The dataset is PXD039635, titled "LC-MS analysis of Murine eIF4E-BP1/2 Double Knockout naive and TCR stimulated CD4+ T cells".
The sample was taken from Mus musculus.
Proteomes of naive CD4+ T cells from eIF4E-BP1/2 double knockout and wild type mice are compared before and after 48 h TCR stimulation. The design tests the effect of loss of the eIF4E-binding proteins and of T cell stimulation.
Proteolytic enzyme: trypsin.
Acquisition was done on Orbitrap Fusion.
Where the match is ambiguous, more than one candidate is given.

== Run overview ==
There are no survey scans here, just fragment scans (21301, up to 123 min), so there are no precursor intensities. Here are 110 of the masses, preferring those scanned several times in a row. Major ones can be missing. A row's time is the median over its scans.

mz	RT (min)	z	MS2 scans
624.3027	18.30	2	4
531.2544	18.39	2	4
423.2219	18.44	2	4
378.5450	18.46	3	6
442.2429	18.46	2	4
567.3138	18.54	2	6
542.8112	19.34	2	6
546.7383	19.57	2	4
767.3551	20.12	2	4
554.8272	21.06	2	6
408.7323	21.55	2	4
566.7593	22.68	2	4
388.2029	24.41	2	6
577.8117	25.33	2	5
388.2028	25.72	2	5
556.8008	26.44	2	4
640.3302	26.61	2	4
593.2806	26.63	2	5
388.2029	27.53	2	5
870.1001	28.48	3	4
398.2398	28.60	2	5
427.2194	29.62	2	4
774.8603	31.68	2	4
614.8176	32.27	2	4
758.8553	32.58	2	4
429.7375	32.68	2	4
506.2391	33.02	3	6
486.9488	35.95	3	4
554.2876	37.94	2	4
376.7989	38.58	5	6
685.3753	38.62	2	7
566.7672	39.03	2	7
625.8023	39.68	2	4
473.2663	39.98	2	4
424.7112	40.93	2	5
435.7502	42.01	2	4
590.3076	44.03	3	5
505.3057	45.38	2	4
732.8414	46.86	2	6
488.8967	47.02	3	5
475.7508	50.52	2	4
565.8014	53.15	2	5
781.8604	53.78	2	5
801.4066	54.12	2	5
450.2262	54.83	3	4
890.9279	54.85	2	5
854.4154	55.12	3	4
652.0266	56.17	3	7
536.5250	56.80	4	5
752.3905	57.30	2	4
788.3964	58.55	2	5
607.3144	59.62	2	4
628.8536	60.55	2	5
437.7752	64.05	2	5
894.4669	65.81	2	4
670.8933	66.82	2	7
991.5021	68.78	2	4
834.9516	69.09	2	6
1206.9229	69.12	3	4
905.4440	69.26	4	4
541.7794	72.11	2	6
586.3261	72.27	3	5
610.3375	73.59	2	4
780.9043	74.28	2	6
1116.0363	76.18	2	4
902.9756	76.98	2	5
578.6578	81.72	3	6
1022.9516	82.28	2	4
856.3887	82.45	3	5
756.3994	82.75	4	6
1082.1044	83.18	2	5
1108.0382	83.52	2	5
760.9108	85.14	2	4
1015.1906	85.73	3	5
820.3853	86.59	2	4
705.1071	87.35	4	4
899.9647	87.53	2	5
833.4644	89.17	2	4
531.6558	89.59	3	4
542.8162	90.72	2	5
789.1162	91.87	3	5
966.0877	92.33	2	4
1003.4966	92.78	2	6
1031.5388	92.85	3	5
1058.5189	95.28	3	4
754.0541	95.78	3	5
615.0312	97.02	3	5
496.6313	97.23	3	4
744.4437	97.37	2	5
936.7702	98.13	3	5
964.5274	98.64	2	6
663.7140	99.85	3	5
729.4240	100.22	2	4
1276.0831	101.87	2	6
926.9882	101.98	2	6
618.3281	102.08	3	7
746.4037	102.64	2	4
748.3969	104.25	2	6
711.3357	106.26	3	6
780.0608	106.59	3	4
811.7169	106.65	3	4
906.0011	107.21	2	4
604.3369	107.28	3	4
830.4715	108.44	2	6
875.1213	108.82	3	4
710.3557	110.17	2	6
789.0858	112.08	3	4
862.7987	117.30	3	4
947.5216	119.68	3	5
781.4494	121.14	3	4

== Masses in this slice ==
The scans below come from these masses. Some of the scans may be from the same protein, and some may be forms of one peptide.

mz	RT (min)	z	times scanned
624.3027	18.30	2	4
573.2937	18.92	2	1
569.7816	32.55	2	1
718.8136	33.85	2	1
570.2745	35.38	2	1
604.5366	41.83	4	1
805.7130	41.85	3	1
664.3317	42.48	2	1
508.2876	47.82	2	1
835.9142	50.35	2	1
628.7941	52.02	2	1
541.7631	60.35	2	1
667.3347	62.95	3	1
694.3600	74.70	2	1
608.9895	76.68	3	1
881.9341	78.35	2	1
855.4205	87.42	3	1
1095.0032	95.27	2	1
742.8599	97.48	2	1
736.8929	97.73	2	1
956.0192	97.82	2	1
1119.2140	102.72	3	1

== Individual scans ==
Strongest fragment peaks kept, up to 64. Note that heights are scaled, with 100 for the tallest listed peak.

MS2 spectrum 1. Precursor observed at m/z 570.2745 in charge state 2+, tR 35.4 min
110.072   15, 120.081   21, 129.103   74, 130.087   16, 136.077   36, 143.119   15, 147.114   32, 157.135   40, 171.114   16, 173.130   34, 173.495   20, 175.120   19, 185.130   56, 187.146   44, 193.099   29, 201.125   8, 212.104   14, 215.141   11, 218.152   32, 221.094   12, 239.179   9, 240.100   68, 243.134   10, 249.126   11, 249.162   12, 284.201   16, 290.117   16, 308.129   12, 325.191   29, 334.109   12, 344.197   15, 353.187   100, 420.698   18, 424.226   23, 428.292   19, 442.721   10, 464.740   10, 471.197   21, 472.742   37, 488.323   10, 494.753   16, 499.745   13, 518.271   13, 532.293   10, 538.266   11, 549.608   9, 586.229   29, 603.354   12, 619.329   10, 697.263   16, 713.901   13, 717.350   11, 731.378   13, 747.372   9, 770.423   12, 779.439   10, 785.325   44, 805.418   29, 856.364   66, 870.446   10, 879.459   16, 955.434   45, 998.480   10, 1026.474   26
Proposed sequence: IAVAAQN(deam)C(cm)YK [99%]
Protein: Triosephosphate isomerase (Tpi1, P17751)
Identified fragments: 147.114 y1; 471.197 y3; 586.229 y4; 785.325 y6; 856.364 y7; 955.434 y8; 1026.474 y9; 185.130 b2; 284.201 b3; 129.103 y1-H2O; 130.087 y1-NH3; 697.263 y5-NH3; 157.135 a2; 136.077 imm(Y)

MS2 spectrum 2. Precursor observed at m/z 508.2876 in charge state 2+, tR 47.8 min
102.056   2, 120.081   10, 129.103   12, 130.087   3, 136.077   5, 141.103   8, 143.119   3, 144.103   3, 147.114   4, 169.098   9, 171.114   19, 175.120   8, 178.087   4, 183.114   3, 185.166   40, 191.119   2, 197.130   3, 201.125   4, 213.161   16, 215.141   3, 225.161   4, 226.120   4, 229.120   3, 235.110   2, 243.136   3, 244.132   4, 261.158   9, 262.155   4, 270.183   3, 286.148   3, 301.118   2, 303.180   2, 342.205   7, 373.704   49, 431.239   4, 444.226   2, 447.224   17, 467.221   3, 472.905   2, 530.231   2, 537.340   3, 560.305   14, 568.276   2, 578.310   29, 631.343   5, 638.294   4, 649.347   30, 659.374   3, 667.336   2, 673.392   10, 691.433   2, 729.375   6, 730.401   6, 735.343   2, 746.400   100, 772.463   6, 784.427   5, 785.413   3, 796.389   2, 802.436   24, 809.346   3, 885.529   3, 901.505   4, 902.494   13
Proposed sequence: IGVPAFQQR [99%]
Protein: Ubiquitin-like protein ISG15 (Isg15, Q64339)
Identified fragments: 175.120 y1; 303.180 y2; 431.239 y3; 578.310 y4; 649.347 y5; 746.400 y6; 373.704 y6++; 902.494 y8; 171.114 b2; 270.183 b3; 729.375 y6-NH3; 143.119 a2; 141.103 int. PA-CO; 169.098 int. PA; 197.130 int. VP; 444.226 int. PAFQ; 120.081 imm(F)

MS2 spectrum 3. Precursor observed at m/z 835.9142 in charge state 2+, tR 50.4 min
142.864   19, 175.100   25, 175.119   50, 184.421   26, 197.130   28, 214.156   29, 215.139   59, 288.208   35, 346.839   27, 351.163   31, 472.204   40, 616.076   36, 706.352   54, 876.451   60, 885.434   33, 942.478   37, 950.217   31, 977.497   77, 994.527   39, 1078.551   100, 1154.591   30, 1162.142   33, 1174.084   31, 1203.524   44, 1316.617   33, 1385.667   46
Proposed sequence: ITASGYTTGIEVDSTR [90%]
Protein: E3 ubiquitin-protein ligase DTX3L (Dtx3l, Q3UIR3)
Identified fragments: 175.119 y1; 706.352 y6; 876.451 y8; 977.497 y9; 1078.551 y10; 1385.667 y13; 215.139 b2; 197.130 b2-H2O

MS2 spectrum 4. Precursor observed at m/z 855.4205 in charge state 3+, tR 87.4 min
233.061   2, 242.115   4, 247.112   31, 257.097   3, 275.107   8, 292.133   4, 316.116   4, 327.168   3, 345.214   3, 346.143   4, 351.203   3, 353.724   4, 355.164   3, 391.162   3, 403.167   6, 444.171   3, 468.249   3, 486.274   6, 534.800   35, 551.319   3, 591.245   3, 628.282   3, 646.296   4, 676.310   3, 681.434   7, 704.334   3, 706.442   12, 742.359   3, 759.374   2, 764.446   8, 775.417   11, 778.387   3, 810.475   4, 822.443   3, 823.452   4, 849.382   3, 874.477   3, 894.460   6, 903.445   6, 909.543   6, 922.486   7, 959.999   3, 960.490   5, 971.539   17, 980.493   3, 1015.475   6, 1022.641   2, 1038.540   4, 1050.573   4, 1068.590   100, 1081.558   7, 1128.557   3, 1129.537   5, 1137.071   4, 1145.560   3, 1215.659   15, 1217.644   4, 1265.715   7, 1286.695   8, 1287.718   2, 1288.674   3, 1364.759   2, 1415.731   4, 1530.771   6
Proposed sequence: C(cm)LQSGVLFQDEAFPPVSHSLGFK [99%]
Protein: Calpain-1 catalytic subunit (Capn1, O35350)
Identified fragments: 351.203 y3; 551.319 y5; 775.417 y7; 874.477 y8; 971.539 y9; 486.274 y9++; 1068.590 y10; 534.800 y10++; 1215.659 y11; 1286.695 y12; 1415.731 y13; 1530.771 y14; 903.445 y16++; 959.999 y17++; 1081.558 y20++; 275.107 b2; 403.167 b3; 646.296 b6; 759.374 b7; 1050.573 y10-H2O; 894.460 y16-H2O++; 1137.071 y21-NH3++; 257.097 b2-H2O; 628.282 b6-H2O; 742.359 b7-NH3; 247.112 a2; 316.116 int. DEA; 391.162 int. FQD

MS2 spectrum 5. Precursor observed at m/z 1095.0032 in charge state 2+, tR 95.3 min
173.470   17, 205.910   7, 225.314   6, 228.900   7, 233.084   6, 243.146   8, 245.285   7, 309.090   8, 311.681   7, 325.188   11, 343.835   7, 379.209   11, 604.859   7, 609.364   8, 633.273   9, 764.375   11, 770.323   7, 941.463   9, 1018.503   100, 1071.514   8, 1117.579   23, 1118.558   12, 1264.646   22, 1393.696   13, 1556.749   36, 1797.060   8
Proposed sequence: FC(cm)PAGVYEFVPLEQGDGFR [90%]
Protein: Electron transfer flavoprotein-ubiquinone oxidoreductase, mitochondrial (Etfdh, Q921G7)
Identified fragments: 379.209 y3; 1018.503 y9; 1117.579 y10; 1264.646 y11; 1393.696 y12; 1556.749 y13; 309.090 b2; 633.273 b6; 325.188 int. PAGV

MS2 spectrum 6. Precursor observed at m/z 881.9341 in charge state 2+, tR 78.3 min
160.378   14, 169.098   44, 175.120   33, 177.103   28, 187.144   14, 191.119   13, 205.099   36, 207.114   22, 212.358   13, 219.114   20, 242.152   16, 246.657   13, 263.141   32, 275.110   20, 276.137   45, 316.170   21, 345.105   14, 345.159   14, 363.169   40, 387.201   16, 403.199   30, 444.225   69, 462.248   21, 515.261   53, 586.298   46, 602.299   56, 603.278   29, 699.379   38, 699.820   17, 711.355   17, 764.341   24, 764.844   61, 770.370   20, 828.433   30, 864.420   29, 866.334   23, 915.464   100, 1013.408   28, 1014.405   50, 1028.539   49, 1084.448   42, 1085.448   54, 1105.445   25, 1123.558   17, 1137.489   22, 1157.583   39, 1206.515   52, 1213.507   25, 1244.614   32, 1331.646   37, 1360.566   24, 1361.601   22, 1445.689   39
Proposed sequence: GFLNSSELSELAAGPDR [99%]
Protein: Elongation factor Ts, mitochondrial (Tsfm, Q9CZR8)
Identified fragments: 175.120 y1; 387.201 y3; 444.225 y4; 515.261 y5; 586.298 y6; 699.379 y7; 828.433 y8; 915.464 y9; 1028.539 y10; 1157.583 y11; 1244.614 y12; 1331.646 y13; 1445.689 y14; 205.099 b2; 177.103 a2

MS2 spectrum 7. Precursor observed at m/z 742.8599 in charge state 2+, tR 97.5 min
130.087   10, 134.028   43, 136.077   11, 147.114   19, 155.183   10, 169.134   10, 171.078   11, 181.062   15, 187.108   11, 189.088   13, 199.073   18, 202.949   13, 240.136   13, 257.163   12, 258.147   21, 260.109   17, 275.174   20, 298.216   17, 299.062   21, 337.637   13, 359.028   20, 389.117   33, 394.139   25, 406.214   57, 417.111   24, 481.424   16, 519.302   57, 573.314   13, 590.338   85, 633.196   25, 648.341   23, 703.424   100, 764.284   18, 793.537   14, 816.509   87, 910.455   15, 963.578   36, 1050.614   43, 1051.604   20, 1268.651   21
Proposed sequence: ESGC(cm)SFLLALMQK [99%]
Protein: Calpain-1 catalytic subunit (Capn1, O35350)
Identified fragments: 147.114 y1; 275.174 y2; 406.214 y3; 519.302 y4; 590.338 y5; 703.424 y6; 816.509 y7; 963.578 y8; 1050.614 y9; 1268.651 y11; 130.087 y1-NH3; 257.163 y2-H2O; 258.147 y2-NH3; 573.314 y5-NH3; 199.073 b2-H2O; 417.111 b4-H2O; 189.088 a2; 260.109 int. MQ; 298.216 int. LLA

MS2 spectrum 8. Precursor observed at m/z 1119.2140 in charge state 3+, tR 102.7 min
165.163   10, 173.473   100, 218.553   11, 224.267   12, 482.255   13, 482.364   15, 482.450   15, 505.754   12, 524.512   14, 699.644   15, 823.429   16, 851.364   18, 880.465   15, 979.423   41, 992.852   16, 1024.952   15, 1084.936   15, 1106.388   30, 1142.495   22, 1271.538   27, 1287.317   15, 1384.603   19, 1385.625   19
Proposed sequence: VLGAHILGPGAGEMVNEAALALEYGASC(cm)EDIAR [60%]
Protein: Dihydrolipoyl dehydrogenase, mitochondrial (Dld, O08749), if the peptide is right
Identified fragments: 851.364 y7; 979.423 y9; 1142.495 y10; 1271.538 y11; 1384.603 y12; 823.429 b17++

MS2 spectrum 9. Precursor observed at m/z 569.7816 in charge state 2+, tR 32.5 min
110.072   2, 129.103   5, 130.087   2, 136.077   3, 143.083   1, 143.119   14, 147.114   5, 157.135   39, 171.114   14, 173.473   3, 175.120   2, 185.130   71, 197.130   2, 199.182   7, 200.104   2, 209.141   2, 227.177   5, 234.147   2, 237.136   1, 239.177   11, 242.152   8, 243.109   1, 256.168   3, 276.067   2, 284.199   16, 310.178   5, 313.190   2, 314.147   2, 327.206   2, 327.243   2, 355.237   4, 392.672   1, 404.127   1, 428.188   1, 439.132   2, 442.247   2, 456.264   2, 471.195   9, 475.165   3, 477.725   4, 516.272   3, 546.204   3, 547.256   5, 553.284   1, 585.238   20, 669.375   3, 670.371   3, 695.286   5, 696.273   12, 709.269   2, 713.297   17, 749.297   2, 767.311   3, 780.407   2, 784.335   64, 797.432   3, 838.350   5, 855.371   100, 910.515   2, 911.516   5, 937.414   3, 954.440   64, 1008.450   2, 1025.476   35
Against scan 1, this peptide measures about 0.99 Da lighter. Shared peaks include that scan's b2, b3, y1 and y3. Moved by the same mass: scan 1's y4 to 585.238, y6 to 784.335, y7 to 855.371, y8 to 954.440, y9 to 1025.476.
Proposed sequence: IAVAAQNC(cm)YK [99%]
Protein: Triosephosphate isomerase (Tpi1, P17751)
Identified fragments: 147.114 y1; 310.178 y2; 471.195 y3; 585.238 y4; 713.297 y5; 784.335 y6; 392.672 y6++; 855.371 y7; 428.188 y7++; 954.440 y8; 477.725 y8++; 1025.476 y9; 185.130 b2; 284.199 b3; 355.237 b4; 129.103 y1-H2O; 130.087 y1-NH3; 696.273 y5-NH3; 767.311 y6-NH3; 838.350 y7-NH3; 937.414 y8-NH3; 1008.450 y9-NH3; 157.135 a2; 327.243 a4; 143.083 int. AA; 143.119 int. AV-CO; 171.114 int. AV; 200.104 int. AQ; 242.152 int. AVA; 243.109 int. QN; 276.067 int. NC(cm); 313.190 int. AVAA; 314.147 int. AQN; 404.127 int. QNC(cm); 439.132 int. NC(cm)Y; 475.165 int. AQNC(cm); 136.077 imm(Y)

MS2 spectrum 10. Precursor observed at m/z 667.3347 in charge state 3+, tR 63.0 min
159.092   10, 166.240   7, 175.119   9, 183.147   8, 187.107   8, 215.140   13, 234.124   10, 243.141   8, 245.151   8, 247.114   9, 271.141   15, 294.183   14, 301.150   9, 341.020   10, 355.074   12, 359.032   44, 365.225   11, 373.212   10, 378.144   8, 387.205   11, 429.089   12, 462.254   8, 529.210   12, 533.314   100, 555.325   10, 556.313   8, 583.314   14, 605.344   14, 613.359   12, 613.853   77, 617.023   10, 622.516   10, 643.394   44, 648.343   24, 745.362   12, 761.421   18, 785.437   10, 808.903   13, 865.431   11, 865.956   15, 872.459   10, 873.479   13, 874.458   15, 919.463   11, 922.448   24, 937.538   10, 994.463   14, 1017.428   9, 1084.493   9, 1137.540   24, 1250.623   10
Proposed sequence: AAQIGAHTLSGAC(cm)LDPAAFK [99%]
Protein: Electron transfer flavoprotein-ubiquinone oxidoreductase, mitochondrial (Etfdh, Q921G7)
Identified fragments: 294.183 y2; 365.225 y3; 533.314 y5; 648.343 y6; 761.421 y7; 922.448 y8; 1137.540 y11; 1250.623 y12; 808.903 y16++; 865.431 y17++; 271.141 b3; 243.141 a3; 387.205 int. PAAF

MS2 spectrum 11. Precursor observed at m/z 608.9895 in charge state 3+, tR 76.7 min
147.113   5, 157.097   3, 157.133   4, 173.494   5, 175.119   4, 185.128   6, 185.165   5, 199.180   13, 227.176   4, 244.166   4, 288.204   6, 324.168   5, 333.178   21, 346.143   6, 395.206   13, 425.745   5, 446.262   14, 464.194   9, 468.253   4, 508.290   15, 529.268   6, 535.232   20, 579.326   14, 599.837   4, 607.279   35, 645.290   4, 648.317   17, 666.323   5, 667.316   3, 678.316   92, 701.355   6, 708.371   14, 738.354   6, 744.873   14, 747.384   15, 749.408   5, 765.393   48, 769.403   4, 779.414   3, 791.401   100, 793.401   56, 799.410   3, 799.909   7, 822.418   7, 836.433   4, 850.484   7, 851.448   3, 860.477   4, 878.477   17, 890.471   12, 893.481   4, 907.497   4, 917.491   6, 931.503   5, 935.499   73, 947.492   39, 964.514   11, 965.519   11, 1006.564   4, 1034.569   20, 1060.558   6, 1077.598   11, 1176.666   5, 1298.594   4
Proposed sequence: VSHALAEGLGVIAC(cm)IGEK [99%]
Protein: Triosephosphate isomerase (Tpi1, P17751)
Identified fragments: 147.113 y1; 333.178 y3; 446.262 y4; 607.279 y5; 678.316 y6; 791.401 y7; 890.471 y8; 947.492 y9; 324.168 b3; 395.206 b4; 508.290 b5; 579.326 b6; 708.371 b7; 765.393 b8; 878.477 b9; 935.499 b10; 468.253 b10++; 1034.569 b11; 747.384 b8-H2O; 917.491 b10-H2O; 850.484 a9; 157.097 int. GV; 157.133 int. AL-CO; 185.128 int. AL; 346.143 int. IAC(cm)

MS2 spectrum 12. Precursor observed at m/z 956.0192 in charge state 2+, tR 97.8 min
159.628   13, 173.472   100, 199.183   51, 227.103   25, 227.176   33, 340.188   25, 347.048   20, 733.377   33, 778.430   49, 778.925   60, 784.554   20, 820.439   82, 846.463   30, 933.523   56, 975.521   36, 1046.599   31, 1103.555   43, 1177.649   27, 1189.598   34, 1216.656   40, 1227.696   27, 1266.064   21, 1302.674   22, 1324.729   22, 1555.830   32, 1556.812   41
Proposed sequence: LLEPELLQEISEIEQK [90%]
Protein: E3 ubiquitin-protein ligase DTX3L (Dtx3l, Q3UIR3)
Identified fragments: 733.377 y6; 846.463 y7; 975.521 y8; 1103.555 y9; 1216.656 y10; 1555.830 y13; 778.430 y13++; 227.176 b2; 199.183 a2; 340.188 int. LEP; 778.925 y13++ M+1

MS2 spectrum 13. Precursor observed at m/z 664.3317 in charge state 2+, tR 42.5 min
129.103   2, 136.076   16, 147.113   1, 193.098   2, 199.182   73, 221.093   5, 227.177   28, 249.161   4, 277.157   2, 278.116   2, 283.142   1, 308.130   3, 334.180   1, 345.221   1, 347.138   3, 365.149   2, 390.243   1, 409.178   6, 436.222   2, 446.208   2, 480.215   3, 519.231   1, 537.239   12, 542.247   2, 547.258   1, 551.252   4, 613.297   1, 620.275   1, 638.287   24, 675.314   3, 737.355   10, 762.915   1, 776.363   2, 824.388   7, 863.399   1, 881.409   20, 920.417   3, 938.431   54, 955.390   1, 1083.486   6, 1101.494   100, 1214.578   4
Proposed sequence: IIYGGSVTGATC(cm)K [99%]
Protein: Triosephosphate isomerase (Tpi1, P17751)
Identified fragments: 147.113 y1; 308.130 y2; 409.178 y3; 480.215 y4; 537.239 y5; 638.287 y6; 737.355 y7; 824.388 y8; 881.409 y9; 938.431 y10; 1101.494 y11; 551.252 y11++; 1214.578 y12; 227.177 b2; 390.243 b3; 129.103 y1-H2O; 519.231 y5-H2O; 620.275 y6-H2O; 863.399 y9-H2O; 920.417 y10-H2O; 1083.486 y11-H2O; 542.247 y11-H2O++; 199.182 a2; 193.098 int. YG-CO; 221.093 int. YG; 249.161 int. IY-CO; 277.157 int. IY; 278.116 int. YGG; 334.180 int. IYG; 365.149 int. YGGS; 136.076 imm(Y)

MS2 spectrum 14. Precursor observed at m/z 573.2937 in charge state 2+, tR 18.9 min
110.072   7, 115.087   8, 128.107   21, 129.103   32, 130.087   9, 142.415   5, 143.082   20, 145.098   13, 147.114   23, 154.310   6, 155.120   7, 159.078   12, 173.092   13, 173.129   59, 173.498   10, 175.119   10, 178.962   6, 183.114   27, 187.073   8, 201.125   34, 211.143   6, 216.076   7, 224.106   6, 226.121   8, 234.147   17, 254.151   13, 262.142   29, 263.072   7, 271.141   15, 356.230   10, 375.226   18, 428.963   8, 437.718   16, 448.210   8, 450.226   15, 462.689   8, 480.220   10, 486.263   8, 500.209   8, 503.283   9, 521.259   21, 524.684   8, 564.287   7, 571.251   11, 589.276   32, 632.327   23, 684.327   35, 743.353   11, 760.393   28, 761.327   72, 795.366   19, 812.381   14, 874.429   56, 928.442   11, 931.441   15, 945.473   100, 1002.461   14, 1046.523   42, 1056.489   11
Proposed sequence: VTANQEQIDK [99%]
Protein: X-ray repair cross-complementing protein 6 (Xrcc6, P23475)
Identified fragments: 147.114 y1; 262.142 y2; 375.226 y3; 503.283 y4; 632.327 y5; 760.393 y6; 874.429 y7; 437.718 y7++; 945.473 y8; 1046.523 y9; 201.125 b2; 129.103 y1-H2O; 130.087 y1-NH3; 486.263 y4-NH3; 743.353 y6-NH3; 928.442 y8-NH3; 183.114 b2-H2O; 254.151 b3-H2O; 173.129 a2; 564.287 p-H2O++; 145.098 int. TA-CO; 173.092 int. TA

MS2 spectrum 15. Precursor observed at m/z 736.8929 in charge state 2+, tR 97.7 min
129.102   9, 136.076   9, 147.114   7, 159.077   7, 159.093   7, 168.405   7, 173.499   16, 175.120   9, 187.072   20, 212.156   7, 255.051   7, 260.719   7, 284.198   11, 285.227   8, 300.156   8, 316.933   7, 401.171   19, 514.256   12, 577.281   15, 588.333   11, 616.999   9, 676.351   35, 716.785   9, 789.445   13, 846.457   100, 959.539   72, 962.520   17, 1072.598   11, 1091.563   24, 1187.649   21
Proposed sequence: GEVDILGIVC(cm)QLR [99%]
Protein: Tyrosine-protein phosphatase non-receptor type 7 (Ptpn7, Q8BUM3)
Identified fragments: 175.120 y1; 577.281 y4; 676.351 y5; 789.445 y6; 846.457 y7; 959.539 y8; 1187.649 y10; 187.072 b2; 401.171 b4; 514.256 b5; 159.077 a2; 284.198 int. ILG

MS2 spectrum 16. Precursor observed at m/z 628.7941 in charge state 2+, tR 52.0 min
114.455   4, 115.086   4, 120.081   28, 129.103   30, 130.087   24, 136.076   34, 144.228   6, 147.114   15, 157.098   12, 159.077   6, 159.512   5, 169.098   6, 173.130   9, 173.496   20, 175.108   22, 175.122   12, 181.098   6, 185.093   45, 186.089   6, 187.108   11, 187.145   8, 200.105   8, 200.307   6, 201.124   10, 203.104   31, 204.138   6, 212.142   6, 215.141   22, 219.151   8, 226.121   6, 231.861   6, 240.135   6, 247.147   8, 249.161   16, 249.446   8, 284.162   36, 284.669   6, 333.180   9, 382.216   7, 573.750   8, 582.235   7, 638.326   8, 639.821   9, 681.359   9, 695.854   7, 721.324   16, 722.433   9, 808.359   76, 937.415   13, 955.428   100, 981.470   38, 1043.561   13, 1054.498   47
Proposed sequence: TTVFSC(cm)NLGEK [99%]
Protein: Fatty acid-binding protein 5 (Fabp5, Q05816)
Identified fragments: 147.114 y1; 333.180 y3; 721.324 y6; 808.359 y7; 955.428 y8; 1054.498 y9; 203.104 b2; 129.103 y1-H2O; 130.087 y1-NH3; 937.415 y8-H2O; 185.093 b2-H2O; 284.162 b3-H2O; 175.108 a2; 173.130 int. TV-CO; 201.124 int. TV; 219.151 int. VF-CO; 247.147 int. VF; 120.081 imm(F)

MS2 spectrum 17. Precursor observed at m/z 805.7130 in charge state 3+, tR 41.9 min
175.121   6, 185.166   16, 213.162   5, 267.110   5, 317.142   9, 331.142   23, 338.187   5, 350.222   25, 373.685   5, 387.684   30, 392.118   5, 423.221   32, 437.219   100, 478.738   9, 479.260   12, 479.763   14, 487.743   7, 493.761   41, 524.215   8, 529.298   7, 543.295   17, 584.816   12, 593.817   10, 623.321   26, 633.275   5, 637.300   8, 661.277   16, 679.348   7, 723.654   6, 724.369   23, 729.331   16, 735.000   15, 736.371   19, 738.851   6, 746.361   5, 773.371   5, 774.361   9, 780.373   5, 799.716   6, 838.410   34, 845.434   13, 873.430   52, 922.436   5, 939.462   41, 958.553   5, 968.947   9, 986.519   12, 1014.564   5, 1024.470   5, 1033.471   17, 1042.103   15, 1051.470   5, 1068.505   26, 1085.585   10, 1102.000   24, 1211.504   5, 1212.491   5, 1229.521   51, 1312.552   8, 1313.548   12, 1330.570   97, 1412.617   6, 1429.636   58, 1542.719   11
Proposed sequence: VLHEAEGHIVTC(cm)ETNTGEVYR [99%]
Protein: Small nuclear ribonucleoprotein Sm D3 (Snrpd3, P62320)
Identified fragments: 175.121 y1; 338.187 y2; 623.321 y5; 724.369 y6; 838.410 y7; 939.462 y8; 1068.505 y9; 1229.521 y10; 1330.570 y11; 1429.636 y12; 1542.719 y13; 968.947 y17++; 1033.471 y18++; 1102.000 y19++; 735.000 y19+++; 213.162 b2; 350.222 b3; 679.348 b6; 736.371 b7; 873.430 b8; 437.219 b8++; 986.519 b9; 493.761 b9++; 1085.585 b10; 543.295 b10++; 593.817 b11++; 738.851 b13++; 922.436 y8-NH3; 1051.470 y9-NH3; 1211.504 y10-H2O; 1212.491 y10-NH3; 1312.552 y11-H2O; 1313.548 y11-NH3; 1412.617 y12-NH3; 1024.470 y18-H2O++; 584.816 b11-H2O++; 780.373 b14-H2O++; 185.166 a2; 845.434 a8; 799.716 p-H2O+++; 267.110 int. HE; 392.118 int. TC(cm)E

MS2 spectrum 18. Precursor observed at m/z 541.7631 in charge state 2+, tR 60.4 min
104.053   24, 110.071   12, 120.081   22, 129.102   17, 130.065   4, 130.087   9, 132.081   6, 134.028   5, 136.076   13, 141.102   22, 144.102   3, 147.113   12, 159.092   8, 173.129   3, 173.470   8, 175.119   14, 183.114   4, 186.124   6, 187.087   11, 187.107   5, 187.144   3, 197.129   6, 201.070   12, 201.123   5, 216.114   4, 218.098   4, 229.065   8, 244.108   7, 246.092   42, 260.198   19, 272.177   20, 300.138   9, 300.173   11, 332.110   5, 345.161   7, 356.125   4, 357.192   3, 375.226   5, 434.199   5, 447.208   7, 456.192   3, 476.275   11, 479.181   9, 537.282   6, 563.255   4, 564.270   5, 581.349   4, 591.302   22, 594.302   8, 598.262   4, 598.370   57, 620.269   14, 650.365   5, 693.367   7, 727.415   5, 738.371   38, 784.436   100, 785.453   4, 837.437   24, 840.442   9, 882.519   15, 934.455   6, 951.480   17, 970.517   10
Proposed sequence: MNVFDTDLK [99%]
Protein: Sarcoplasmic/endoplasmic reticulum calcium ATPase 3 (Atp2a3, Q64518)
Identified fragments: 147.113 y1; 260.198 y2; 375.226 y3; 476.275 y4; 591.302 y5; 738.371 y6; 837.437 y7; 951.480 y8; 246.092 b2; 345.161 b3; 129.102 y1-H2O; 130.087 y1-NH3; 934.455 y8-NH3; 229.065 b2-NH3; 218.098 a2; 332.110 int. DTD; 479.181 int. FDTD; 104.053 imm(M); 120.081 imm(F)

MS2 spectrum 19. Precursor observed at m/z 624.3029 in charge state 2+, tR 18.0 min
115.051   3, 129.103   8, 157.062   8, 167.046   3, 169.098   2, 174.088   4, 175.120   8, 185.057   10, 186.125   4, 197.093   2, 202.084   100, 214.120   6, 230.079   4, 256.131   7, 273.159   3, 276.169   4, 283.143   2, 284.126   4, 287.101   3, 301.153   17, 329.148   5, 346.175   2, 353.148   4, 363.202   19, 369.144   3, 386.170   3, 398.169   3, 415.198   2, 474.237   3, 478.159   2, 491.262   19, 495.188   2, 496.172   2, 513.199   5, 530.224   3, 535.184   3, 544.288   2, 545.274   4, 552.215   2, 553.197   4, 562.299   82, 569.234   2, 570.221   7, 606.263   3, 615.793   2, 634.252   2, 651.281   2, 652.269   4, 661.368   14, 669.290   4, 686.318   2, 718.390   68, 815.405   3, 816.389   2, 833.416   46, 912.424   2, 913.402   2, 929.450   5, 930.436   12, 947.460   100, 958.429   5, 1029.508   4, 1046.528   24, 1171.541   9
Proposed sequence: SNVNDGVAQSTR [99%]
Protein: Triosephosphate isomerase (Tpi1, P17751)
Identified fragments: 175.120 y1; 276.169 y2; 363.202 y3; 491.262 y4; 562.299 y5; 661.368 y6; 718.390 y7; 833.416 y8; 947.460 y9; 474.237 y9++; 1046.528 y10; 202.084 b2; 301.153 b3; 415.198 b4; 530.224 b5; 686.318 b7; 346.175 y3-NH3; 544.288 y5-H2O; 545.274 y5-NH3; 815.405 y8-H2O; 816.389 y8-NH3; 929.450 y9-H2O; 930.436 y9-NH3; 1029.508 y10-NH3; 185.057 b2-NH3; 283.143 b3-H2O; 284.126 b3-NH3; 398.169 b4-NH3; 513.199 b5-NH3; 569.234 b6-H2O; 570.221 b6-NH3; 669.290 b7-NH3; 174.088 a2; 273.159 a3; 615.793 p-NH3++; 186.125 int. NV-CO; 214.120 int. NV; 230.079 int. ND; 287.101 int. NDG; 329.148 int. VND; 386.170 int. VNDG

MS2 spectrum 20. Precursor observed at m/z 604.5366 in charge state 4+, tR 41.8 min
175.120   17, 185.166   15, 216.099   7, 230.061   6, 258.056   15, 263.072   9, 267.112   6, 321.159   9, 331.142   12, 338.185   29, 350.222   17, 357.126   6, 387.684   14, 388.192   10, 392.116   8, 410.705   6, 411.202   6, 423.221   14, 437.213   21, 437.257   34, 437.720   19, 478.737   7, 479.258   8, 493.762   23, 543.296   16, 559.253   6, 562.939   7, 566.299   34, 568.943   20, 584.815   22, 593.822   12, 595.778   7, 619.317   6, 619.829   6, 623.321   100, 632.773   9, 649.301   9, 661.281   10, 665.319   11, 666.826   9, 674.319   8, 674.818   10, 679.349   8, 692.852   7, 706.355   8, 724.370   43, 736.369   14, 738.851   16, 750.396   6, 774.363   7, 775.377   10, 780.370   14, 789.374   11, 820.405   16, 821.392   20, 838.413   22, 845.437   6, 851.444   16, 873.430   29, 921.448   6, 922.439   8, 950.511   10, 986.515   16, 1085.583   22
Same neutral mass as scan 17, in a different charge state and at about the same time. Recurring here: scan 17's b10++, b11++, b13++, y1, y2, y5, y6 and y7.
Proposed sequence: VLHEAEGHIVTC(cm)ETNTGEVYR [99%]
Protein: Small nuclear ribonucleoprotein Sm D3 (Snrpd3, P62320)
Identified fragments: 175.120 y1; 338.185 y2; 437.257 y3; 566.299 y4; 623.321 y5; 724.370 y6; 838.413 y7; 350.222 b3; 679.349 b6; 736.369 b7; 873.430 b8; 986.515 b9; 493.762 b9++; 1085.583 b10; 543.296 b10++; 593.822 b11++; 738.851 b13++; 789.374 b14++; 321.159 y2-NH3; 706.355 y6-H2O; 820.405 y7-H2O; 821.392 y7-NH3; 410.705 y7-H2O++; 411.202 y7-NH3++; 921.448 y8-H2O; 922.439 y8-NH3; 584.815 b11-H2O++; 665.319 b12-H2O++; 780.370 b14-H2O++; 185.166 a2; 845.437 a8; 216.099 int. TN; 263.072 int. TC(cm); 267.112 int. HE; 392.116 int. TC(cm)E

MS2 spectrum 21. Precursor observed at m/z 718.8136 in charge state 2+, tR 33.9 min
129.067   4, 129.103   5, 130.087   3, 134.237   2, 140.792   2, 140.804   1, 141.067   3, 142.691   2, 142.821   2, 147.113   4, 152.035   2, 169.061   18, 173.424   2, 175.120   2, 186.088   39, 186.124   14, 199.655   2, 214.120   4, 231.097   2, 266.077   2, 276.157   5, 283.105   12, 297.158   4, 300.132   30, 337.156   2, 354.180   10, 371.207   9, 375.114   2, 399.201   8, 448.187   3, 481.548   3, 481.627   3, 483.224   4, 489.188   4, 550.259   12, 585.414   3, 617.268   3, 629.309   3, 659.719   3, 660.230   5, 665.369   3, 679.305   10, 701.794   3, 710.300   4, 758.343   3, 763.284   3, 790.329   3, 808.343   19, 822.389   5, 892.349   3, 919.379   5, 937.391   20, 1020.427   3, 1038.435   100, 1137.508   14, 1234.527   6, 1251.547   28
Proposed sequence: GQNVTEEEC(cm)LEK [99%]
Protein: Glycolipid transfer protein (Gltp, Q9JL62)
Identified fragments: 147.113 y1; 276.157 y2; 550.259 y4; 679.305 y5; 808.343 y6; 937.391 y7; 1038.435 y8; 1137.508 y9; 1251.547 y10; 186.088 b2; 300.132 b3; 399.201 b4; 758.343 b7; 129.103 y1-H2O; 130.087 y1-NH3; 790.329 y6-H2O; 919.379 y7-H2O; 1020.427 y8-H2O; 1234.527 y10-NH3; 617.268 y10-H2O++; 169.061 b2-NH3; 283.105 b3-NH3; 483.224 b5-NH3; 371.207 a4; 710.300 p-NH3++; 186.124 int. NV-CO; 214.120 int. NV; 231.097 int. TE; 489.188 int. TEEE

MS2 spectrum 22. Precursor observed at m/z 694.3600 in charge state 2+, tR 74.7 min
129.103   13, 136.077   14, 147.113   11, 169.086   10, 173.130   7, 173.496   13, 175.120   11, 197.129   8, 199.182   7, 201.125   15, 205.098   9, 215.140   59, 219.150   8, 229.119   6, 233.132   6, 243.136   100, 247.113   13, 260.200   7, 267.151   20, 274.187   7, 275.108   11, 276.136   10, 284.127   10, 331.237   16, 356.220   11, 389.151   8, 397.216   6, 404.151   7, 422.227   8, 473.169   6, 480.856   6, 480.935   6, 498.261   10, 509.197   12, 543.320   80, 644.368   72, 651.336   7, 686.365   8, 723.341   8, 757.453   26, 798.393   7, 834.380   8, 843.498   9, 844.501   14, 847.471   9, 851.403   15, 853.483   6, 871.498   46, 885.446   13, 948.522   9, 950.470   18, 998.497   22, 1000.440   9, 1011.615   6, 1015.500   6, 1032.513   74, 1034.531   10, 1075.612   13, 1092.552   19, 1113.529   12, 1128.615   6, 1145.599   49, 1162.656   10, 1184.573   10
Proposed sequence: LEIC(cm)NLTPDALK [99%]
Protein: Calpain-1 catalytic subunit (Capn1, O35350)
Identified fragments: 147.113 y1; 260.200 y2; 331.237 y3; 543.320 y5; 644.368 y6; 757.453 y7; 871.498 y8; 1032.513 y9; 1145.599 y10; 243.136 b2; 356.220 b3; 129.103 y1-H2O; 853.483 y8-H2O; 215.140 a2; 247.113 int. IC(cm)-CO; 275.108 int. IC(cm); 284.127 int. PDA; 389.151 int. IC(cm)N; 404.151 int. EIC(cm)

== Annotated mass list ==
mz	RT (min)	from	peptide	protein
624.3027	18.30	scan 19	SNVNDGVAQSTR	Tpi1
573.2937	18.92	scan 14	VTANQEQIDK	Xrcc6
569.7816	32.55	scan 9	IAVAAQNC(cm)YK	Tpi1
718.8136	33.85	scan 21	GQNVTEEEC(cm)LEK	Gltp
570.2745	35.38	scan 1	IAVAAQN(deam)C(cm)YK	Tpi1
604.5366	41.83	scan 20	VLHEAEGHIVTC(cm)ETNTGEVYR	Snrpd3
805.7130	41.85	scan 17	VLHEAEGHIVTC(cm)ETNTGEVYR	Snrpd3
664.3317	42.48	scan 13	IIYGGSVTGATC(cm)K	Tpi1
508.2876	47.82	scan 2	IGVPAFQQR	Isg15
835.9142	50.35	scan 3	ITASGYTTGIEVDSTR	Dtx3l
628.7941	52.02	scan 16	TTVFSC(cm)NLGEK	Fabp5
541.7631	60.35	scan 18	MNVFDTDLK	Atp2a3
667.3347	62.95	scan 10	AAQIGAHTLSGAC(cm)LDPAAFK	Etfdh
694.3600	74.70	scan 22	LEIC(cm)NLTPDALK	Capn1
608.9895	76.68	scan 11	VSHALAEGLGVIAC(cm)IGEK	Tpi1
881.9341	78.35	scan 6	GFLNSSELSELAAGPDR	Tsfm
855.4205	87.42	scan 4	C(cm)LQSGVLFQDEAFPPVSHSLGFK	Capn1
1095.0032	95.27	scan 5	FC(cm)PAGVYEFVPLEQGDGFR	Etfdh
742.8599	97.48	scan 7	ESGC(cm)SFLLALMQK	Capn1
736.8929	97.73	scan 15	GEVDILGIVC(cm)QLR	Ptpn7
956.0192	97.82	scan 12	LLEPELLQEISEIEQK	Dtx3l
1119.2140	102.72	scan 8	VLGAHILGPGAGEMVNEAALALEYGASC(cm)EDIAR (uncertain)	Dld, if the peptide is right

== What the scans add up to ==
- Scans 1, 9, 11, 13 and 19: 4 peptides of Triosephosphate isomerase (Tpi1, P17751). These scans cover residues 60-69, 114-131 and 195-219 of its 249 residues.
- Scans 3 and 12: 2 peptides of E3 ubiquitin-protein ligase DTX3L (Dtx3l, Q3UIR3). These scans cover residues 373-388 and 391-406 of its 748 residues.
- Scans 4, 7 and 22: 3 peptides of Calpain-1 catalytic subunit (Capn1, O35350). These scans cover residues 49-71, 348-359 and 414-426 of its 713 residues.
- Scans 5 and 10: 2 peptides of Electron transfer flavoprotein-ubiquinone oxidoreductase, mitochondrial (Etfdh, Q921G7). These scans cover residues 105-124 and 559-577 of its 616 residues.